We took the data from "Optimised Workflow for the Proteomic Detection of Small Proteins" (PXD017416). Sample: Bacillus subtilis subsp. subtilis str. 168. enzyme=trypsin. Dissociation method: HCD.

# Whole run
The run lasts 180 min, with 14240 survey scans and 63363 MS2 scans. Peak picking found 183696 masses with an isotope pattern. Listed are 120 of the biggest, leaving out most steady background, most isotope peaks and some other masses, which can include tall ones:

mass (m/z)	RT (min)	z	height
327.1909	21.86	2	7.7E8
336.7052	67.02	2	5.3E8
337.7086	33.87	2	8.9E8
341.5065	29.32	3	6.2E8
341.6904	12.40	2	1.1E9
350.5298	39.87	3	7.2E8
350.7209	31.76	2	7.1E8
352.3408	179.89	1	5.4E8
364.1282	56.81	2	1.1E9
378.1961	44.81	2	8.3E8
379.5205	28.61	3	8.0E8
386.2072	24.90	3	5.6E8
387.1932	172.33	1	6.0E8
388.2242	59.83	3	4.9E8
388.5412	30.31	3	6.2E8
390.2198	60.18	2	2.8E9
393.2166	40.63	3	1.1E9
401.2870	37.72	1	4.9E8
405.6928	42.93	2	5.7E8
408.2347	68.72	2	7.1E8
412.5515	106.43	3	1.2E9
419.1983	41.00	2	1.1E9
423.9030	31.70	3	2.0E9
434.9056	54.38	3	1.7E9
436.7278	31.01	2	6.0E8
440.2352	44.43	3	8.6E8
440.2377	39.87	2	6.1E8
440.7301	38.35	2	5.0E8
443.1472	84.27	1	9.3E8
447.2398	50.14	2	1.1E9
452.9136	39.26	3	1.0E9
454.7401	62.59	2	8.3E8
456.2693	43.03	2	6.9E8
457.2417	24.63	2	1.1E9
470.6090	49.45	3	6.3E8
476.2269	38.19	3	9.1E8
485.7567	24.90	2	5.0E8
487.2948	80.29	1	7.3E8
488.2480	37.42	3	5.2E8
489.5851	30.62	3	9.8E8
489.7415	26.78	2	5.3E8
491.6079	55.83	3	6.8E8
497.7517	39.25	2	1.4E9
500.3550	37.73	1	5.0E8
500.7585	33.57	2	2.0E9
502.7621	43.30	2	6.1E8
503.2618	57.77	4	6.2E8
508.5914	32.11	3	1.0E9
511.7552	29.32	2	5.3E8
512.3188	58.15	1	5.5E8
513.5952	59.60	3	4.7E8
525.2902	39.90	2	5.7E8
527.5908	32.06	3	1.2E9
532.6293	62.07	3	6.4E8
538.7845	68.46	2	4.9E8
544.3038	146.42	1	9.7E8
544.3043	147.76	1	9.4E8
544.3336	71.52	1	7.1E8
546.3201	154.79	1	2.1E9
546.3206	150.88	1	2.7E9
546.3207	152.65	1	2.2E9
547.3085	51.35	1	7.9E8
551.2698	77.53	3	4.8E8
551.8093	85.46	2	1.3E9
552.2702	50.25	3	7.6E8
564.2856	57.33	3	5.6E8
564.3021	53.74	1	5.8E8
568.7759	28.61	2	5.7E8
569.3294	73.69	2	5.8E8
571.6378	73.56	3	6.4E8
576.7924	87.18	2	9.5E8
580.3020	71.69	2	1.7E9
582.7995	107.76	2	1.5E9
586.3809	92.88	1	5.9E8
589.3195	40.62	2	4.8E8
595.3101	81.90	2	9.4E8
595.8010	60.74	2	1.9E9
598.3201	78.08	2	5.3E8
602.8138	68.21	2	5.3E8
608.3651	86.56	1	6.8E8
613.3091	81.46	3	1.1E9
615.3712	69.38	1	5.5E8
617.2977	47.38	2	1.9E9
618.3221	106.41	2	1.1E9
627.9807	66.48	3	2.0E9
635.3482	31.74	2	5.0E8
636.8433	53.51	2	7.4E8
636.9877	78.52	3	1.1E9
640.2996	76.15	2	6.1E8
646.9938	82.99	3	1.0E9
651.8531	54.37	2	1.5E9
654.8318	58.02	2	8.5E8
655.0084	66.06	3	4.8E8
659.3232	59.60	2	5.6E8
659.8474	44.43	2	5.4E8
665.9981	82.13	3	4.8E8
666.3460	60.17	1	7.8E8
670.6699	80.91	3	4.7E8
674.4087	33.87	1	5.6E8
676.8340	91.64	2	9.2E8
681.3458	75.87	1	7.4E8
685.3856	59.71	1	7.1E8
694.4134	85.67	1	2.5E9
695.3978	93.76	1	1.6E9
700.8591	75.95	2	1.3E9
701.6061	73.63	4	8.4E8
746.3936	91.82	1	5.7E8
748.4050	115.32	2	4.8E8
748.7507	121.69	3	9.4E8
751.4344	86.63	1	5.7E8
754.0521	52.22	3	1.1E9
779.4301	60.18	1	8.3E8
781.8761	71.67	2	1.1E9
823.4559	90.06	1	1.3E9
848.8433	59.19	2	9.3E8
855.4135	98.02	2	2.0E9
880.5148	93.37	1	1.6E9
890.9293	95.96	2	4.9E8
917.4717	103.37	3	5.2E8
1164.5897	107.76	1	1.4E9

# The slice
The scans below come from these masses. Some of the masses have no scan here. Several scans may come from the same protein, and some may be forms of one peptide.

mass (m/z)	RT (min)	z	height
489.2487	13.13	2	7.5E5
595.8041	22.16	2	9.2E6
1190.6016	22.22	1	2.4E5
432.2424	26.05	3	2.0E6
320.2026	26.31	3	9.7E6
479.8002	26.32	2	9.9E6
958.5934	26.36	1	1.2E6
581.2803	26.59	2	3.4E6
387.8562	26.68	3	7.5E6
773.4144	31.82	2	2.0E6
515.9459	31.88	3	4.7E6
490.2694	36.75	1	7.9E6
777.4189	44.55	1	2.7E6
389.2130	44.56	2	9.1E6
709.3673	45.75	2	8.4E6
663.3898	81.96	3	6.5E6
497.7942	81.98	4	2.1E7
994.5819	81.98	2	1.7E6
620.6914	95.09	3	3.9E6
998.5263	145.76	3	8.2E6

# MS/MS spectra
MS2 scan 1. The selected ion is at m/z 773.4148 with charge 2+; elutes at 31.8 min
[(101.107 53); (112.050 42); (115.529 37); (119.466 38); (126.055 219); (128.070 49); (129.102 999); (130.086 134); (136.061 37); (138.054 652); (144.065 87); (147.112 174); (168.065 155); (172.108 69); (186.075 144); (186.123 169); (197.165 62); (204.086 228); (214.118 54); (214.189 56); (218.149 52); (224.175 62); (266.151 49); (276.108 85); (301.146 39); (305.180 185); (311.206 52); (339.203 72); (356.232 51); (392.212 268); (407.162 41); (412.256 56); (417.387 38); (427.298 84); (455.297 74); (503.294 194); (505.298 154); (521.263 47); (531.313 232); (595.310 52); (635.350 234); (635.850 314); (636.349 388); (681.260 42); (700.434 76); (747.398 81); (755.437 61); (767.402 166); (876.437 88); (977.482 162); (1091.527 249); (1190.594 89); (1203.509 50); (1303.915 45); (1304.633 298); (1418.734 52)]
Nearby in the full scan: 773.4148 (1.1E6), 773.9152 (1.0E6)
Explained peaks:
147.112	y1 +K
218.149	y2 +A
305.180	y3 +S
392.212	y4 +S
505.298	y5 +I
747.398	y7 +NQ
876.437	y8 +E
977.482	y9 +T
1091.527	y10 +N
1190.594	y11 +V
1304.633	y12 +N
356.232	b3 +KIN
455.297	b4 +V
521.263	b9^2+
129.102	y1-H2O
130.086	y1-NH3
224.175	b2-H2O
339.203	b3-NH3
101.107	a1
214.189	a2
427.298	a4
Likeliest peptide: KINVNTENQISSAK
Assignment confidence: 99%
Lower-ranked matches: n/a
From: Probable fructose-bisphosphate aldolase (fbaA, P13243)

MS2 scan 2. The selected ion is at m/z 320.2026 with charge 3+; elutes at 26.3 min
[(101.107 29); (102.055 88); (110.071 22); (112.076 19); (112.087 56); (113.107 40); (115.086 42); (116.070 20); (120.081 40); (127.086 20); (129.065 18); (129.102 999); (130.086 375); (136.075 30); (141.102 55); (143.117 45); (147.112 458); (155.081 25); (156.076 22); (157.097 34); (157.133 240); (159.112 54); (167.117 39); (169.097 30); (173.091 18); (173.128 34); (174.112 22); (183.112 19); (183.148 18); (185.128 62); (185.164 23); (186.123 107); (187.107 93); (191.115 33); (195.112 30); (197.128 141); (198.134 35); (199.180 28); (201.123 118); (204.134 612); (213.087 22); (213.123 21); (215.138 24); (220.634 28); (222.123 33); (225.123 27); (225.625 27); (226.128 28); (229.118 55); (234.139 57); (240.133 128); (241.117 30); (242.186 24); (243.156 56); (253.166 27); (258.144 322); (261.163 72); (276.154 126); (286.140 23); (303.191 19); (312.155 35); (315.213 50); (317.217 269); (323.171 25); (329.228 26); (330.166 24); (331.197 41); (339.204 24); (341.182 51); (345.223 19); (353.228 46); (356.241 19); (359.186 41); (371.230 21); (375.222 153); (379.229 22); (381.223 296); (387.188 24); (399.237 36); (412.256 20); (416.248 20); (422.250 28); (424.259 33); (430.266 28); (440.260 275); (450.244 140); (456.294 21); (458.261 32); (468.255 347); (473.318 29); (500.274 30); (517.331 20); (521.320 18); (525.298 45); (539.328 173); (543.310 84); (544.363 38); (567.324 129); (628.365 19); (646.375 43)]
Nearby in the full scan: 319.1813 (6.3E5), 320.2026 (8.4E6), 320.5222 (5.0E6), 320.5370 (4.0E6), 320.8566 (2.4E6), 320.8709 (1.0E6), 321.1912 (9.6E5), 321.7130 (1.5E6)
Explained peaks:
147.112	y1 +K
204.134	y2 +G
317.217	y3 +I
159.112	y3^2+
517.331	y5 +TV
646.375	y6 +E
185.128	b2 +AI
543.310	b5 +KET
129.102	y1-H2O
130.086	y1-NH3
186.123	y2-H2O
187.107	y2-NH3
628.365	y6-H2O
379.229	y7-NH3^2+
167.117	b2-H2O
213.123	b4-NH3^2+
525.298	b5-H2O
157.133	a2
312.155	int. ETV-H2O
330.166	int. ETV
371.230	int. IKE
458.261	int. KETV
101.107	immonium K
102.055	immonium E
Likeliest peptide: AIKETVIGK
Assignment confidence: 99%
Lower-ranked matches: n/a
From: Probable fructose-bisphosphate aldolase (fbaA, P13243)

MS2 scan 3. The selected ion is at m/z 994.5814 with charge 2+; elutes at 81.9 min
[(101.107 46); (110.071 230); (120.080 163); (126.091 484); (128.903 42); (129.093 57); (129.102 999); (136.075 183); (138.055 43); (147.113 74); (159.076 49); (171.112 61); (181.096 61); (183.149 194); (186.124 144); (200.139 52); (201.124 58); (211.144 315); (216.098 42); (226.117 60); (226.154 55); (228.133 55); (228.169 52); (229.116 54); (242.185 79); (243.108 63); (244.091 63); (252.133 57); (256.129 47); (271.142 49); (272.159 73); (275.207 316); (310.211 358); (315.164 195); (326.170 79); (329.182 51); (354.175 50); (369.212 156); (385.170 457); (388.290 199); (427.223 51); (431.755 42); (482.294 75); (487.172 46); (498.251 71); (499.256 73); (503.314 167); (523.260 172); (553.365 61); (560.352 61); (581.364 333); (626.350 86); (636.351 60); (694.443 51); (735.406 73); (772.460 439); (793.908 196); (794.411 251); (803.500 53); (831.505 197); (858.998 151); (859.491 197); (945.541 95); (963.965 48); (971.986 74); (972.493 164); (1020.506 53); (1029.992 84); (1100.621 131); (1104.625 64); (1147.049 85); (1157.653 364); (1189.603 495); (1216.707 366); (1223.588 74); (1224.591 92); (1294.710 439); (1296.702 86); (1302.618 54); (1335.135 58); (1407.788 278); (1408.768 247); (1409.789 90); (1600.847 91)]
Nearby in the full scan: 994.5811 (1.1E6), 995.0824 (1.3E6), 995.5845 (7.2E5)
Explained peaks:
147.113	y1 +K
275.207	y2 +K
388.290	y3 +I
503.314	y4 +D
772.460	y7 +PTA
1100.621	y11
1157.653	y12 +G
1294.710	y13 +H
1407.788	y14 +L
858.998	y17^2+ +PLV
159.076	b2 +TG
272.159	b3 +L
369.212	b4 +P
482.294	b5 +L
581.364	b6 +V
694.443	b7 +L
831.505	b8 +H
945.541	b10 +GG
1216.707	b13 +TGI
1600.847	b17
129.102	y1-H2O
553.365	a6
216.098	int. GGT
310.211	int. PLV
329.182	int. GTGI
385.170	int. PTAD
498.251	int. PTADI
560.352	int. PLVLH
626.350	int. PTADIK
101.107	immonium K
110.071	immonium H
Likeliest peptide: TGLPLVLHGGTGIPTADIKK
Assignment confidence: 99%
Lower-ranked matches: n/a
From: Probable fructose-bisphosphate aldolase (fbaA, P13243)

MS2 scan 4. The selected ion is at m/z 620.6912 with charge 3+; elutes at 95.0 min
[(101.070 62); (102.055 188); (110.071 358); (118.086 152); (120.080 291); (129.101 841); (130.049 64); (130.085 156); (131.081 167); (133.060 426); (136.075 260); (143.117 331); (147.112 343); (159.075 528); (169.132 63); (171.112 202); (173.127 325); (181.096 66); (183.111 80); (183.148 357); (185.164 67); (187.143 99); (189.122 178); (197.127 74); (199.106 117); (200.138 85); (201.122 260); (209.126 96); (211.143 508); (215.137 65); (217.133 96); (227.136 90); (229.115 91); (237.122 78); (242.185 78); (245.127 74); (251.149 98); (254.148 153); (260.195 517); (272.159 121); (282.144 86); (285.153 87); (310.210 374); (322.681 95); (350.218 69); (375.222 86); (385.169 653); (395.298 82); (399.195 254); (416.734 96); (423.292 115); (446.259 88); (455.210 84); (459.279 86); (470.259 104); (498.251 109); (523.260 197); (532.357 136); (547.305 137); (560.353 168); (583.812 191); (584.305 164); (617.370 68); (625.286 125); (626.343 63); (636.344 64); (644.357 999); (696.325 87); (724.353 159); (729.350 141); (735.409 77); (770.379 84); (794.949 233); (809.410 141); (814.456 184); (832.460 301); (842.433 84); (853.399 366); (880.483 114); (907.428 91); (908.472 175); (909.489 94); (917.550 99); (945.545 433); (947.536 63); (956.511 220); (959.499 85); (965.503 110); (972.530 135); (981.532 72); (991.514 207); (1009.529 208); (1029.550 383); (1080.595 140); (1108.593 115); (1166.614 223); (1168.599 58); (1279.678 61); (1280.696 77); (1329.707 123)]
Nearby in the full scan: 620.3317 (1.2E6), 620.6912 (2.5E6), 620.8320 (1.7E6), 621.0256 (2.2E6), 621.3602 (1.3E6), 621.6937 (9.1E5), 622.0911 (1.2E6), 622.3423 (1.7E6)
Relative to scan 3, this peptide measures about 128.10 Da lighter. Recurring here: scan 3's b2, b3, b10 and y1. Shifted by that mass: that scan's y3 to 260.195 (y2 here), y4 to 375.222 (y3 here), y7 to 644.357 (y6 here), y11 to 972.530 (y10 here), y12 to 1029.550 (y11 here).
Explained peaks:
147.112	y1 +K
260.195	y2 +I
375.222	y3 +D
446.259	y4 +A
547.305	y5 +T
644.357	y6 +P
322.681	y6^2+
814.456	y8 +GI
972.530	y10 +GT
1029.550	y11 +G
1166.614	y12 +H
583.812	y12^2+
794.949	y16^2+
159.075	b2 +TG
272.159	b3 +L
945.545	b10
129.101	y1-H2O
130.085	y1-NH3
242.185	y2-H2O
626.343	y6-H2O
254.148	b3-H2O
131.081	a2
917.550	a10
310.210	int. PLV
350.218	int. VLH
385.169	int. PTAD
423.292	int. LPLV
498.251	int. PTADI
560.353	int. PLVLH
617.370	int. PLVLHG
110.071	immonium H
Likeliest peptide: TGLPLVLHGGTGIPTADIK
Assignment confidence: 99%
Lower-ranked matches: n/a
From: Probable fructose-bisphosphate aldolase (fbaA, P13243)

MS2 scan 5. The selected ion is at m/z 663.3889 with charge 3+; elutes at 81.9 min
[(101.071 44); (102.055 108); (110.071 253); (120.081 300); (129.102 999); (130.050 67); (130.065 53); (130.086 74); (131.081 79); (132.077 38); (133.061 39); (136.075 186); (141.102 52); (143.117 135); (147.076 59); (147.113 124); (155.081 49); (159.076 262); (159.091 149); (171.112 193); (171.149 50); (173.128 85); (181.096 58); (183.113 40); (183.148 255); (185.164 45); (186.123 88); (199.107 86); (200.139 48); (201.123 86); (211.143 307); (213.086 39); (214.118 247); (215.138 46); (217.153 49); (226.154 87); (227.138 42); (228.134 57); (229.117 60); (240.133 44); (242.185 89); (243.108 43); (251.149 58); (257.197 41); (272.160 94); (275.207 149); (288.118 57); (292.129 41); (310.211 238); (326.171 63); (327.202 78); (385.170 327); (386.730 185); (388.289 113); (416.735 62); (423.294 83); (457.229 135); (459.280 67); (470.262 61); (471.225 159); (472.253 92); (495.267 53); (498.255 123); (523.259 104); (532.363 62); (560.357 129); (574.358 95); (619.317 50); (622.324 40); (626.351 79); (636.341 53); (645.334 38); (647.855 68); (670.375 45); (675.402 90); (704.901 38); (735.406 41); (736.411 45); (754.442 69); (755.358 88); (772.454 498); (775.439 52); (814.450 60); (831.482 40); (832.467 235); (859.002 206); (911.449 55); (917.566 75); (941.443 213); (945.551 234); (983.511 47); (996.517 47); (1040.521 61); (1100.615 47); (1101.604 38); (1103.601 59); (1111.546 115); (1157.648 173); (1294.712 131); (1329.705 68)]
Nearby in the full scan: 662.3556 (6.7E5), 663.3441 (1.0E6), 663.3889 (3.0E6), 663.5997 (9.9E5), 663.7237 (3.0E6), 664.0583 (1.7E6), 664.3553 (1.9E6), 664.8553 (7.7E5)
The same neutral mass as scan 3, in a different charge state and at about the same time. The peaks in common include scan 3's b10, y1, y2, y3, y7, y12, y13 and y17^2+.
Explained peaks:
147.113	y1 +K
275.207	y2 +K
388.289	y3 +I
574.358	y5 +AD
675.402	y6 +T
772.454	y7 +P
386.730	y7^2+
1157.648	y12
1294.712	y13 +H
647.855	y13^2+
859.002	y17^2+
159.076	b2 +TG
272.160	b3 +L
945.551	b10
129.102	y1-H2O
130.086	y1-NH3
257.197	y2-H2O
754.442	y7-H2O
131.081	a2
288.118	int. TAD
310.211	int. PLV
385.170	int. PTAD
423.294	int. LPLV
498.255	int. PTADI
560.357	int. PLVLH
626.351	int. PTADIK
110.071	immonium H
Likeliest peptide: TGLPLVLHGGTGIPTADIKK
Assignment confidence: 99%
Lower-ranked matches: n/a
From: Probable fructose-bisphosphate aldolase (fbaA, P13243)

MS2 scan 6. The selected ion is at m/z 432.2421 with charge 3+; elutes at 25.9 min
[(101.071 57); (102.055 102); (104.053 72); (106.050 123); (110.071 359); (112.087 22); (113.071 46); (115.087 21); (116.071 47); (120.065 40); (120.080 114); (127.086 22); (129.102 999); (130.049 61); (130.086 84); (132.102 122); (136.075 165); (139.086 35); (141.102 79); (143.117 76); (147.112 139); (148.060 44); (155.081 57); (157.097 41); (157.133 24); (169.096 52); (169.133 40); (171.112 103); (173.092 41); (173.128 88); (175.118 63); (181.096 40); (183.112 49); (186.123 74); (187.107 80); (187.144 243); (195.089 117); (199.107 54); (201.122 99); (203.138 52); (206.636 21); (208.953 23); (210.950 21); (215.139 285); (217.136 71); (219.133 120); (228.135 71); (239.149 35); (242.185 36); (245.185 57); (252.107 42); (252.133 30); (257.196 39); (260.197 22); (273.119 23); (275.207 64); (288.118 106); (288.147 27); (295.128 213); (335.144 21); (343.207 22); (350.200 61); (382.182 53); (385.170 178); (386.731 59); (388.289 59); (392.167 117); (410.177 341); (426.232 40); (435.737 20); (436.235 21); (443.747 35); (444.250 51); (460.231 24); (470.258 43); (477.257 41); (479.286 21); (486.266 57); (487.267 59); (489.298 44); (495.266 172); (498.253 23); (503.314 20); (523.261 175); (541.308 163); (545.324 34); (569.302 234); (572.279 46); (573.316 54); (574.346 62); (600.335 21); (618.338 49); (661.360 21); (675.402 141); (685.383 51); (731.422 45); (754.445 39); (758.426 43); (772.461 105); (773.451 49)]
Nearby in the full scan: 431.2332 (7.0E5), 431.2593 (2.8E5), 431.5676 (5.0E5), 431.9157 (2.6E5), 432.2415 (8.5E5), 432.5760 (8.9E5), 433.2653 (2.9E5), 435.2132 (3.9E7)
Compared with scan 5, this peptide measures about 693.44 Da lighter. Shared peaks include that scan's y1, y2, y3, y5, y6, y7 and y7^2+. Shifted by that mass: that scan's b10 to 252.107 (b3 here).
Explained peaks:
147.112	y1 +K
275.207	y2 +K
388.289	y3 +I
503.314	y4 +D
574.346	y5 +A
675.402	y6 +T
772.461	y7 +P
386.731	y7^2+
195.089	b2 +HG
252.107	b3 +G
410.177	b5 +TG
523.261	b6 +I
129.102	y1-H2O
130.086	y1-NH3
257.196	y2-H2O
754.445	y7-H2O
335.144	b4-H2O
392.167	b5-H2O
382.182	a5
495.266	a6
426.232	prec-H2O^3+
273.119	int. GGTG
288.118	int. TAD
385.170	int. PTAD
498.253	int. PTADI
110.071	immonium H
Likeliest peptide: HGGTGIPTADIKK
Assignment confidence: 99%
Lower-ranked matches: n/a
From: Probable fructose-bisphosphate aldolase (fbaA, P13243)

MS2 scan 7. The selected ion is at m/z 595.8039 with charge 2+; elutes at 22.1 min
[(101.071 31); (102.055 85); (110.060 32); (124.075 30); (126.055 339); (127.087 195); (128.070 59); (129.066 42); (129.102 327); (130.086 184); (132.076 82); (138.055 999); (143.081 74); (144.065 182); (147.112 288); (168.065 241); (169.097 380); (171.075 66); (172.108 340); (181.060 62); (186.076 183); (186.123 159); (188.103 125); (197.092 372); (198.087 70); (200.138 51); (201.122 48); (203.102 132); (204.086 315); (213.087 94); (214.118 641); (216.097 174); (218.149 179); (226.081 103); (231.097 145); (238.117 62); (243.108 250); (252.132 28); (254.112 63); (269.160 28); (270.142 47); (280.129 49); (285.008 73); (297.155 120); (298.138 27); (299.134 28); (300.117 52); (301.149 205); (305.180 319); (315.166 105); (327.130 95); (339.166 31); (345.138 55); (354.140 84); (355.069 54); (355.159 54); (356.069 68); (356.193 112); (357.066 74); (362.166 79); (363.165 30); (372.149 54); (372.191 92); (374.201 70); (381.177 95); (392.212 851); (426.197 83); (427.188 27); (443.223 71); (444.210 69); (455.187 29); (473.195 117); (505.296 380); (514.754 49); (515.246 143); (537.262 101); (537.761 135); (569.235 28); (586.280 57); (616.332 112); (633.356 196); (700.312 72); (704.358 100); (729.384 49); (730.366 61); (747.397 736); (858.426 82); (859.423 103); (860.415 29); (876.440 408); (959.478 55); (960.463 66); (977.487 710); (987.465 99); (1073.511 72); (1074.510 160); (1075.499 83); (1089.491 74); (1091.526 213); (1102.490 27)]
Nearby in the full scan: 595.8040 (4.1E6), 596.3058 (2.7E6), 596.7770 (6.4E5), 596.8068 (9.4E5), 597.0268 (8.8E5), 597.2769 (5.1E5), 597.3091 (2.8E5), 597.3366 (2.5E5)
Against scan 1, the neutral mass is about 355.22 Da lighter. Shared peaks include scan 1's y2, y3, y4, y5, y7, y8, y9 and y10.
Explained peaks:
147.112	y1 +K
218.149	y2 +A
305.180	y3 +S
392.212	y4 +S
505.296	y5 +I
633.356	y6 +Q
747.397	y7 +N
374.201	y7^2+
876.440	y8 +E
977.487	y9 +T
1091.526	y10 +N
214.118	b2 +VN
315.166	b3 +T
444.210	b4 +E
129.102	y1-H2O
130.086	y1-NH3
200.138	y2-H2O
201.122	y2-NH3
616.332	y6-NH3
729.384	y7-H2O
730.366	y7-NH3
858.426	y8-H2O
959.478	y9-H2O
960.463	y9-NH3
1073.511	y10-H2O
1074.510	y10-NH3
537.262	y10-H2O^2+
197.092	b2-NH3
297.155	b3-H2O
298.138	b3-NH3
426.197	b4-H2O
186.123	a2
188.103	int. NT-CO
198.087	int. NT-H2O
203.102	int. TE-CO
213.087	int. TE-H2O
216.097	int. NT
231.097	int. TE
243.108	int. NQ
327.130	int. NTE-H2O
345.138	int. NTE
354.140	int. ENQ-H2O
356.193	int. NQI
372.149	int. ENQ
443.223	int. NQIS
473.195	int. TENQ
101.071	immonium Q
102.055	immonium E
537.761	y10-H2O^2+ iso1
Likeliest peptide: VNTENQISSAK
Assignment confidence: 99%
Lower-ranked matches: n/a
From: Probable fructose-bisphosphate aldolase (fbaA, P13243)

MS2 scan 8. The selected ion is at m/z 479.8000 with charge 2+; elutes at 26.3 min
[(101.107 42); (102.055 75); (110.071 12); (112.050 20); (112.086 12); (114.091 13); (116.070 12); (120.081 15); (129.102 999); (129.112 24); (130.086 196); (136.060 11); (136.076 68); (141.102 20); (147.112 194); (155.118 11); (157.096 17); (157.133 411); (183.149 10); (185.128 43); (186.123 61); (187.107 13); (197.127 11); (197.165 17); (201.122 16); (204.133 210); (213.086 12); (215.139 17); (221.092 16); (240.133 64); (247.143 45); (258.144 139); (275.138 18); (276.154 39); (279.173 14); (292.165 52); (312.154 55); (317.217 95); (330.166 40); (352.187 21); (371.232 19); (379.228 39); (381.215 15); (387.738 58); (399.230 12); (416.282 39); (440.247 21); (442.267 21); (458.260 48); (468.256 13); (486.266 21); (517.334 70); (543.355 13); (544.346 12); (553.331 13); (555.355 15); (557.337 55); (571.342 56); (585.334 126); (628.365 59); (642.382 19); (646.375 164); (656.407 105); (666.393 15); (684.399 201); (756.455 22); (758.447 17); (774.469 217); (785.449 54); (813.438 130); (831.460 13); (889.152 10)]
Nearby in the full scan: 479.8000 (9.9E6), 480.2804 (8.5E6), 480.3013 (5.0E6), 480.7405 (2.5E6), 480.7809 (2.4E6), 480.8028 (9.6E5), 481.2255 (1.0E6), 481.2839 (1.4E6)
The same neutral mass as scan 2, in a different charge state and at about the same time. Recurring here: that scan's b2, y1, y2, y3, y5 and y6.
Explained peaks:
147.112	y1 +K
204.133	y2 +G
317.217	y3 +I
416.282	y4 +V
517.334	y5 +T
646.375	y6 +E
774.469	y7 +K
387.738	y7^2+
185.128	b2 +AI
442.267	b4 +KE
642.382	b6 +TV
129.102	y1-H2O
130.086	y1-NH3
186.123	y2-H2O
187.107	y2-NH3
628.365	y6-H2O
756.455	y7-H2O
379.228	y7-NH3^2+
157.133	a2
312.154	int. ETV-H2O
330.166	int. ETV
458.260	int. KETV
101.107	immonium K
102.055	immonium E
Likeliest peptide: AIKETVIGK
Assignment confidence: 99%
Lower-ranked matches: n/a
From: Probable fructose-bisphosphate aldolase (fbaA, P13243)

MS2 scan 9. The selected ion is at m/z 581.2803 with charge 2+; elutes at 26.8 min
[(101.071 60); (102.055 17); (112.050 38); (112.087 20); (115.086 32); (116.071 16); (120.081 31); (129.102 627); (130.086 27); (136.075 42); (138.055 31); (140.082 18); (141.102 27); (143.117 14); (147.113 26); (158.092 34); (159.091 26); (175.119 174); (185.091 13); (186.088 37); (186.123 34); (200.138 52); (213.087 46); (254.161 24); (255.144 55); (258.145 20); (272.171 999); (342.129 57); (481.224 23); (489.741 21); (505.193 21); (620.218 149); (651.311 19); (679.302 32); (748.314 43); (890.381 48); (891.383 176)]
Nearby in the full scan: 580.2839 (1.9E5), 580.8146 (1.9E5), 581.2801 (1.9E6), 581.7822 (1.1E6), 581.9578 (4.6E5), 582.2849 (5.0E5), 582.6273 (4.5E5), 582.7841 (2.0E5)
Explained peaks:
175.119	y1 +R
272.171	y2 +P
679.302	y5 +EYD
891.383	y7 +PD
890.381	b8
158.092	y1-NH3
254.161	y2-H2O
255.144	y2-NH3
115.086	a2
185.091	int. PD-CO
200.138	int. AK
213.087	int. PD
342.129	int. PDE
505.193	int. PDEY
620.218	int. PDEYD
102.055	immonium E
112.087	immonium R-NH3
136.075	immonium Y
Likeliest peptide: AAKPDEYDPR
Assignment confidence: 75%
Lower-ranked matches: n/a
From: Probable fructose-bisphosphate aldolase (fbaA, P13243), if the peptide is right

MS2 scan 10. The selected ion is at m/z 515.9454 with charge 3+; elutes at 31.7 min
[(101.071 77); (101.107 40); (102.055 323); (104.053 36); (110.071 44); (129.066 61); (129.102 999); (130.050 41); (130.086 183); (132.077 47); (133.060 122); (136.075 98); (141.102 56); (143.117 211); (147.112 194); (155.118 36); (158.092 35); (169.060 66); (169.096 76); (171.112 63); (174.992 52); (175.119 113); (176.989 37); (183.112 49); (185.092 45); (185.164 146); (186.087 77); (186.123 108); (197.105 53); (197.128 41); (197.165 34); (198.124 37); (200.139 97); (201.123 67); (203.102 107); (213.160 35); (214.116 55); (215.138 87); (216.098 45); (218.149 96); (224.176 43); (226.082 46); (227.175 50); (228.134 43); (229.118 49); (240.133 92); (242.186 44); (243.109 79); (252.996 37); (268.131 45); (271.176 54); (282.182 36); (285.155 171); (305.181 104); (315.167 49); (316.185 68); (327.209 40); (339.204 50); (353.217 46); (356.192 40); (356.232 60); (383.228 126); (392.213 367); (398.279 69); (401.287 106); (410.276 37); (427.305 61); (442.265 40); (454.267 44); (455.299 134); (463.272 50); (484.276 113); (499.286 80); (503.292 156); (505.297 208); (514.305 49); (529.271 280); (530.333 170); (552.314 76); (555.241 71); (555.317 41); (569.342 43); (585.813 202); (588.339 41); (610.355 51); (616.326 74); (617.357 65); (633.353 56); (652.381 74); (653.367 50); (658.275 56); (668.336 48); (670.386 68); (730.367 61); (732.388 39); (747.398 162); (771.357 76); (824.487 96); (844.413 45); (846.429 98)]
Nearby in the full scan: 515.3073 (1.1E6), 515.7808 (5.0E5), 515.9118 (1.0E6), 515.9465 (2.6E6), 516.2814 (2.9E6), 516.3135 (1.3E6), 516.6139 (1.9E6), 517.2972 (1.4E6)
Same neutral mass as scan 1, at another charge and at about the same time. Shared peaks include that scan's b3, b4, y1, y2, y3, y4, y5 and y7.
Explained peaks:
147.112	y1 +K
218.149	y2 +A
305.181	y3 +S
392.213	y4 +S
505.297	y5 +I
633.353	y6 +Q
747.398	y7 +N
242.186	b2 +KI
356.232	b3 +N
455.299	b4 +V
569.342	b5 +N
670.386	b6 +T
129.102	y1-H2O
130.086	y1-NH3
200.139	y2-H2O
201.123	y2-NH3
616.326	y6-NH3
730.367	y7-NH3
224.176	b2-H2O
339.204	b3-NH3
552.314	b5-NH3
652.381	b6-H2O
653.367	b6-NH3
101.107	a1
315.167	int. VNT
356.192	int. NQI
101.071	immonium Q
102.055	immonium E
Likeliest peptide: KINVNTENQISSAK
Assignment confidence: 99%
Lower-ranked matches: n/a
From: Probable fructose-bisphosphate aldolase (fbaA, P13243)

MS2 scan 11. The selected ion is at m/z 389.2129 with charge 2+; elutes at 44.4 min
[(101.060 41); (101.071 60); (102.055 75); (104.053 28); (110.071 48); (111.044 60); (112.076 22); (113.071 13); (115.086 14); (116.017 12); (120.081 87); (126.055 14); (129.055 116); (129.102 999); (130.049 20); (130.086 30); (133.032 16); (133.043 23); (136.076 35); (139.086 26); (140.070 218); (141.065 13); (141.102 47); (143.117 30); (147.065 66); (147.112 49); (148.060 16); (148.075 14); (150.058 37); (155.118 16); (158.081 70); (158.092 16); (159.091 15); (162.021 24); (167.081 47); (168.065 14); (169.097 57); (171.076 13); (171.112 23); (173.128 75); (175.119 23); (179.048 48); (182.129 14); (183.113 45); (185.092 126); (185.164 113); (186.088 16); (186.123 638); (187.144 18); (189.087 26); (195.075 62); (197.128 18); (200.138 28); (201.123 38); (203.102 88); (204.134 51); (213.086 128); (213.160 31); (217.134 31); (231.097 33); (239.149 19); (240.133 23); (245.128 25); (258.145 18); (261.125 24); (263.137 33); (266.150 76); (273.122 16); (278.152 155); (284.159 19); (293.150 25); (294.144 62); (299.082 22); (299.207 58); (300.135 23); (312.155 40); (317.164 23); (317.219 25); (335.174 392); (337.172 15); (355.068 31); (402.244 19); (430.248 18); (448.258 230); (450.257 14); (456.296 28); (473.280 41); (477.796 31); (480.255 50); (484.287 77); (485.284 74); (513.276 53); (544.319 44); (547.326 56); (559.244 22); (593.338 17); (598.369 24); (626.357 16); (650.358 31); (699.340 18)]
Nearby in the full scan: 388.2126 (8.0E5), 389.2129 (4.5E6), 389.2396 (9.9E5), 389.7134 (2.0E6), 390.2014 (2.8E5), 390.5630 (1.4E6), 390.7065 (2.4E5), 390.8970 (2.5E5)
Explained peaks:
150.058	y1 +M
278.152	y2 +K
335.174	y3 +G
448.258	y4 +I
547.326	y5 +V
231.097	b2 +ET
261.125	y2-NH3
317.164	y3-H2O
430.248	y4-H2O
213.086	b2-H2O
312.155	b3-H2O
102.055	a1
203.102	a2
299.207	int. IGK
104.053	immonium M
Likeliest peptide: ETVIGKM
Assignment confidence: 99%
Lower-ranked matches: n/a
From: Probable fructose-bisphosphate aldolase (fbaA, P13243)

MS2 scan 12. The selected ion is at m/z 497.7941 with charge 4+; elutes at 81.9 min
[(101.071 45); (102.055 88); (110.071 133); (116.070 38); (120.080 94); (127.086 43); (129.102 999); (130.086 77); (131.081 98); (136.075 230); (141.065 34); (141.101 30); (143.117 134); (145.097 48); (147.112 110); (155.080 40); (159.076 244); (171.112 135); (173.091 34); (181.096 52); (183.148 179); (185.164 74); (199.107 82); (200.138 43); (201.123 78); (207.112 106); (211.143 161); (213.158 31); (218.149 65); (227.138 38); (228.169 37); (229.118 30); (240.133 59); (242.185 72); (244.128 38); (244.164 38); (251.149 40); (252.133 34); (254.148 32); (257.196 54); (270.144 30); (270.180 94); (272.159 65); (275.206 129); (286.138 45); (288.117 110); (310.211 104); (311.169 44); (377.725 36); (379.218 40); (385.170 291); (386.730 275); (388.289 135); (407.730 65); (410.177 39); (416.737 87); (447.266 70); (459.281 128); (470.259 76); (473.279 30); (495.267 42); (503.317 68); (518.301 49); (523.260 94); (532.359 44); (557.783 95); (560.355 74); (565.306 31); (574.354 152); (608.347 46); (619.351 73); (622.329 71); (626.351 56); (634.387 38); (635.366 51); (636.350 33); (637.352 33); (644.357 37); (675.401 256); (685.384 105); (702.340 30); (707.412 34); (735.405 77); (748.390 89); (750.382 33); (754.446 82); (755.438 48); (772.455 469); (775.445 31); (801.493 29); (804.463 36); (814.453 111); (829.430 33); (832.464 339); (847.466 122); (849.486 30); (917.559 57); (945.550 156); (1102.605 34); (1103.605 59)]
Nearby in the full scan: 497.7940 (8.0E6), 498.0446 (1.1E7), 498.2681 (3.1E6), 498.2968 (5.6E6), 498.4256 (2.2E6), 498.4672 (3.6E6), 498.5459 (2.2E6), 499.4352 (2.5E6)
The same neutral mass as scan 3, at another charge and at about the same time. Recurring here: that scan's b2, b3, b10, y1, y2, y3, y4 and y7.
Explained peaks:
147.112	y1 +K
275.206	y2 +K
388.289	y3 +I
503.317	y4 +D
574.354	y5 +A
675.401	y6 +T
772.455	y7 +P
386.730	y7^2+
159.076	b2 +TG
272.159	b3 +L
945.550	b10
473.279	b10^2+
129.102	y1-H2O
130.086	y1-NH3
257.196	y2-H2O
754.446	y7-H2O
377.725	y7-H2O^2+
141.065	b2-H2O
254.148	b3-H2O
131.081	a2
244.164	a3
917.559	a10
252.133	int. PTA-H2O
270.144	int. PTA
288.117	int. TAD
310.211	int. PLV
385.170	int. PTAD
560.355	int. PLVLH
626.351	int. PTADIK
110.071	immonium H
Likeliest peptide: TGLPLVLHGGTGIPTADIKK
Assignment confidence: 99%
Lower-ranked matches: n/a
From: Probable fructose-bisphosphate aldolase (fbaA, P13243)

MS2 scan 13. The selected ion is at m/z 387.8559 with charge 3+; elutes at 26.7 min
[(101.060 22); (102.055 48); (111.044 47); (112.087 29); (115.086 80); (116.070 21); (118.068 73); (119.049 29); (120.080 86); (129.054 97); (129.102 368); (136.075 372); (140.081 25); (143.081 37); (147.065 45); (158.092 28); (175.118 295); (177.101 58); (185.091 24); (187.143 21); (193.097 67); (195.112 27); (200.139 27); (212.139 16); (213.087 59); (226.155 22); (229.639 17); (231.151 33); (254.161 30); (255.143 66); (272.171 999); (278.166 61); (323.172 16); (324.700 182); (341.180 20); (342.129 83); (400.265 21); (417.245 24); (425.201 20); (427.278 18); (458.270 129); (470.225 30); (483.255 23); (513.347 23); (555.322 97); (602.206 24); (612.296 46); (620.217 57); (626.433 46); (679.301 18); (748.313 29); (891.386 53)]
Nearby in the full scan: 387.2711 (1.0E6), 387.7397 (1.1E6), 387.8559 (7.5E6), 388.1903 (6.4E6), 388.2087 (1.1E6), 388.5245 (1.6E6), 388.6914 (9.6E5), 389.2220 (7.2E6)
Explained peaks:
175.118	y1 +R
272.171	y2 +P
679.301	y5 +EYD
891.386	y7 +PD
143.081	b2 +AA
483.255	b5 +KPD
612.296	b6 +E
158.092	y1-NH3
254.161	y2-H2O
255.143	y2-NH3
115.086	a2
185.091	int. PD-CO
200.139	int. AK
213.087	int. PD
226.155	int. KP
341.180	int. KPD
342.129	int. PDE
470.225	int. KPDE
620.217	int. PDEYD
102.055	immonium E
112.087	immonium R-NH3
136.075	immonium Y
Likeliest peptide: AAKPDEYDPR
Assignment confidence: 99%
Lower-ranked matches: n/a
From: Probable fructose-bisphosphate aldolase (fbaA, P13243)

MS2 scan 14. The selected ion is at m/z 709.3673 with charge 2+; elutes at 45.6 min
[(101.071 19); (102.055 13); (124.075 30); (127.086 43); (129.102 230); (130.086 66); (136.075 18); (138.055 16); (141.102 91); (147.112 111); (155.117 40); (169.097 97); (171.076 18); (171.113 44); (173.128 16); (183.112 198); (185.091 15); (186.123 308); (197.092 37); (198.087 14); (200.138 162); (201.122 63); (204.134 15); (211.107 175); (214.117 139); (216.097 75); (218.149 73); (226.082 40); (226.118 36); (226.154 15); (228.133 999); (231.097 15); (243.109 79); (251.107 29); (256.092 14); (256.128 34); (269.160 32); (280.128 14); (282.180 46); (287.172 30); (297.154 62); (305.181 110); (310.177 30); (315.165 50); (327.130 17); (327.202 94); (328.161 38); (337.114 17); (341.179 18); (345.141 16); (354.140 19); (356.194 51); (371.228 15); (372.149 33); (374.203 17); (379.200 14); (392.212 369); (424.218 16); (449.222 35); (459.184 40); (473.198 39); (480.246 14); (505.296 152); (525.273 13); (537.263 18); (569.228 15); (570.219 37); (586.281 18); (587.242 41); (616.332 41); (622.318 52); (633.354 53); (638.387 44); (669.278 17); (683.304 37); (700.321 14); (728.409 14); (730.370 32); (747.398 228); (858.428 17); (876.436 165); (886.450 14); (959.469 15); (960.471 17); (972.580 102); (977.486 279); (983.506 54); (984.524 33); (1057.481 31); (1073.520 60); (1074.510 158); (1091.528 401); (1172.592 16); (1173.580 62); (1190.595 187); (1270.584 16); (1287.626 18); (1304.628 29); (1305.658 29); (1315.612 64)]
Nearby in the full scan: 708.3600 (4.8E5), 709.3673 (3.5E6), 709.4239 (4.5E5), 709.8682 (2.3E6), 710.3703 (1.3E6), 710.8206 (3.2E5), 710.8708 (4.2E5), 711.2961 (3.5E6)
Compared with scan 10, this peptide measures about 128.09 Da lighter. The peaks in common include scan 10's y1, y2, y3, y4, y5, y6 and y7. Shifted by that mass: scan 10's b3 to 228.133 (b2 here), b4 to 327.202 (b3 here).
Explained peaks:
147.112	y1 +K
218.149	y2 +A
305.181	y3 +S
392.212	y4 +S
505.296	y5 +I
633.354	y6 +Q
747.398	y7 +N
374.203	y7^2+
876.436	y8 +E
977.486	y9 +T
1091.528	y10 +N
1190.595	y11 +V
1304.628	y12 +N
228.133	b2 +IN
327.202	b3 +V
129.102	y1-H2O
130.086	y1-NH3
201.122	y2-NH3
287.172	y3-H2O
616.332	y6-NH3
730.370	y7-NH3
858.428	y8-H2O
959.469	y9-H2O
480.246	y9-H2O^2+
1073.520	y10-H2O
1074.510	y10-NH3
537.263	y10-H2O^2+
1172.592	y11-H2O
1173.580	y11-NH3
211.107	b2-NH3
310.177	b3-NH3
424.218	b4-NH3
200.138	a2
186.123	int. NV-CO
198.087	int. NT-H2O
214.117	int. NV
216.097	int. NT
231.097	int. TE
243.109	int. NQ
297.154	int. VNT-H2O
315.165	int. VNT
327.130	int. NTE-H2O
328.161	int. NVN
345.141	int. NTE
354.140	int. ENQ-H2O
356.194	int. NQI
372.149	int. ENQ
459.184	int. NTEN
473.198	int. TENQ
101.071	immonium Q
102.055	immonium E
960.471	y9-H2O iso1
Likeliest peptide: INVNTENQISSAK
Assignment confidence: 99%
Lower-ranked matches: n/a
From: Probable fructose-bisphosphate aldolase (fbaA, P13243)

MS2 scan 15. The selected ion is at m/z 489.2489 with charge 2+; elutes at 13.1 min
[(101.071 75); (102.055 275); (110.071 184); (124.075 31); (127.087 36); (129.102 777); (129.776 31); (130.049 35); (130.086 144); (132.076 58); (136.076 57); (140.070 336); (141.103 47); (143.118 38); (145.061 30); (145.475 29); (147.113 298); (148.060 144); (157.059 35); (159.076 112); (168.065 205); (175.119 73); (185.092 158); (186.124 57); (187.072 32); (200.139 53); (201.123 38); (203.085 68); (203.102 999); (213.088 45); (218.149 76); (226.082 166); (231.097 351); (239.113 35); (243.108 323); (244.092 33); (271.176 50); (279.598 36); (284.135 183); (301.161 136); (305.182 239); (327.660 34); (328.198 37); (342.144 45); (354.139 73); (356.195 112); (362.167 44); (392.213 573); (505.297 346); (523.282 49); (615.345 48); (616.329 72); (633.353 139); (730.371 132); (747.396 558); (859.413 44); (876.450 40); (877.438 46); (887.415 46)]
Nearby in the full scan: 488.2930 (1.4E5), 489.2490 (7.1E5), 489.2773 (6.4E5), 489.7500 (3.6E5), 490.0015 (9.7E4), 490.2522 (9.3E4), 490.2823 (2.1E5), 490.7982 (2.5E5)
Relative to scan 7, this peptide measures about 213.11 Da lighter. Recurring here: scan 7's y1, y2, y3, y4, y5, y6, y7 and y8. Shifted by that mass: scan 7's b4 to 231.097 (b2 here).
Explained peaks:
147.113	y1 +K
218.149	y2 +A
305.182	y3 +S
392.213	y4 +S
505.297	y5 +I
633.353	y6 +Q
747.396	y7 +N
876.450	y8 +E
231.097	b2 +TE
129.102	y1-H2O
130.086	y1-NH3
200.139	y2-H2O
201.123	y2-NH3
615.345	y6-H2O
616.329	y6-NH3
730.371	y7-NH3
859.413	y8-NH3
213.088	b2-H2O
203.102	a2
159.076	int. SA
226.082	int. EN-H2O
243.108	int. NQ
244.092	int. EN
356.195	int. NQI
101.071	immonium Q
102.055	immonium E
Likeliest peptide: TENQISSAK
Assignment confidence: 99%
Lower-ranked matches: n/a
From: Probable fructose-bisphosphate aldolase (fbaA, P13243)

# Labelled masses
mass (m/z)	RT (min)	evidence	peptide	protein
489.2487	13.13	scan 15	TENQISSAK	fbaA
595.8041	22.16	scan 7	VNTENQISSAK	fbaA
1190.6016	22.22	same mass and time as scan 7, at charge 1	VNTENQISSAK	fbaA
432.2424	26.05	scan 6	HGGTGIPTADIKK	fbaA
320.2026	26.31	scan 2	AIKETVIGK	fbaA
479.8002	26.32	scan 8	AIKETVIGK	fbaA
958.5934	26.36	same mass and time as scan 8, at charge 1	AIKETVIGK	fbaA
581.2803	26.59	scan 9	AAKPDEYDPR (uncertain)	fbaA, if the peptide is right
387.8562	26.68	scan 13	AAKPDEYDPR	fbaA
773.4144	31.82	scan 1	KINVNTENQISSAK	fbaA
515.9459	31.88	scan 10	KINVNTENQISSAK	fbaA
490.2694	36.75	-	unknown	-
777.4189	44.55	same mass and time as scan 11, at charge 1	ETVIGKM	fbaA
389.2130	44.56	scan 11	ETVIGKM	fbaA
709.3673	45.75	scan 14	INVNTENQISSAK	fbaA
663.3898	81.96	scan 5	TGLPLVLHGGTGIPTADIKK	fbaA
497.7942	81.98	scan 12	TGLPLVLHGGTGIPTADIKK	fbaA
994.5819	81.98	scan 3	TGLPLVLHGGTGIPTADIKK	fbaA
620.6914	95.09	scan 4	TGLPLVLHGGTGIPTADIK	fbaA
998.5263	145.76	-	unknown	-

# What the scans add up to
- Scans 1, 2, 3, 4, 5, 6, 7, 8, 10, 11, 12, 13, 14 and 15: 10 peptides of Probable fructose-bisphosphate aldolase (fbaA, P13243). These scans cover residues 202-221, 229-242, 249-258 and 267-276 of its 285 residues. Scan 9 may belong here too.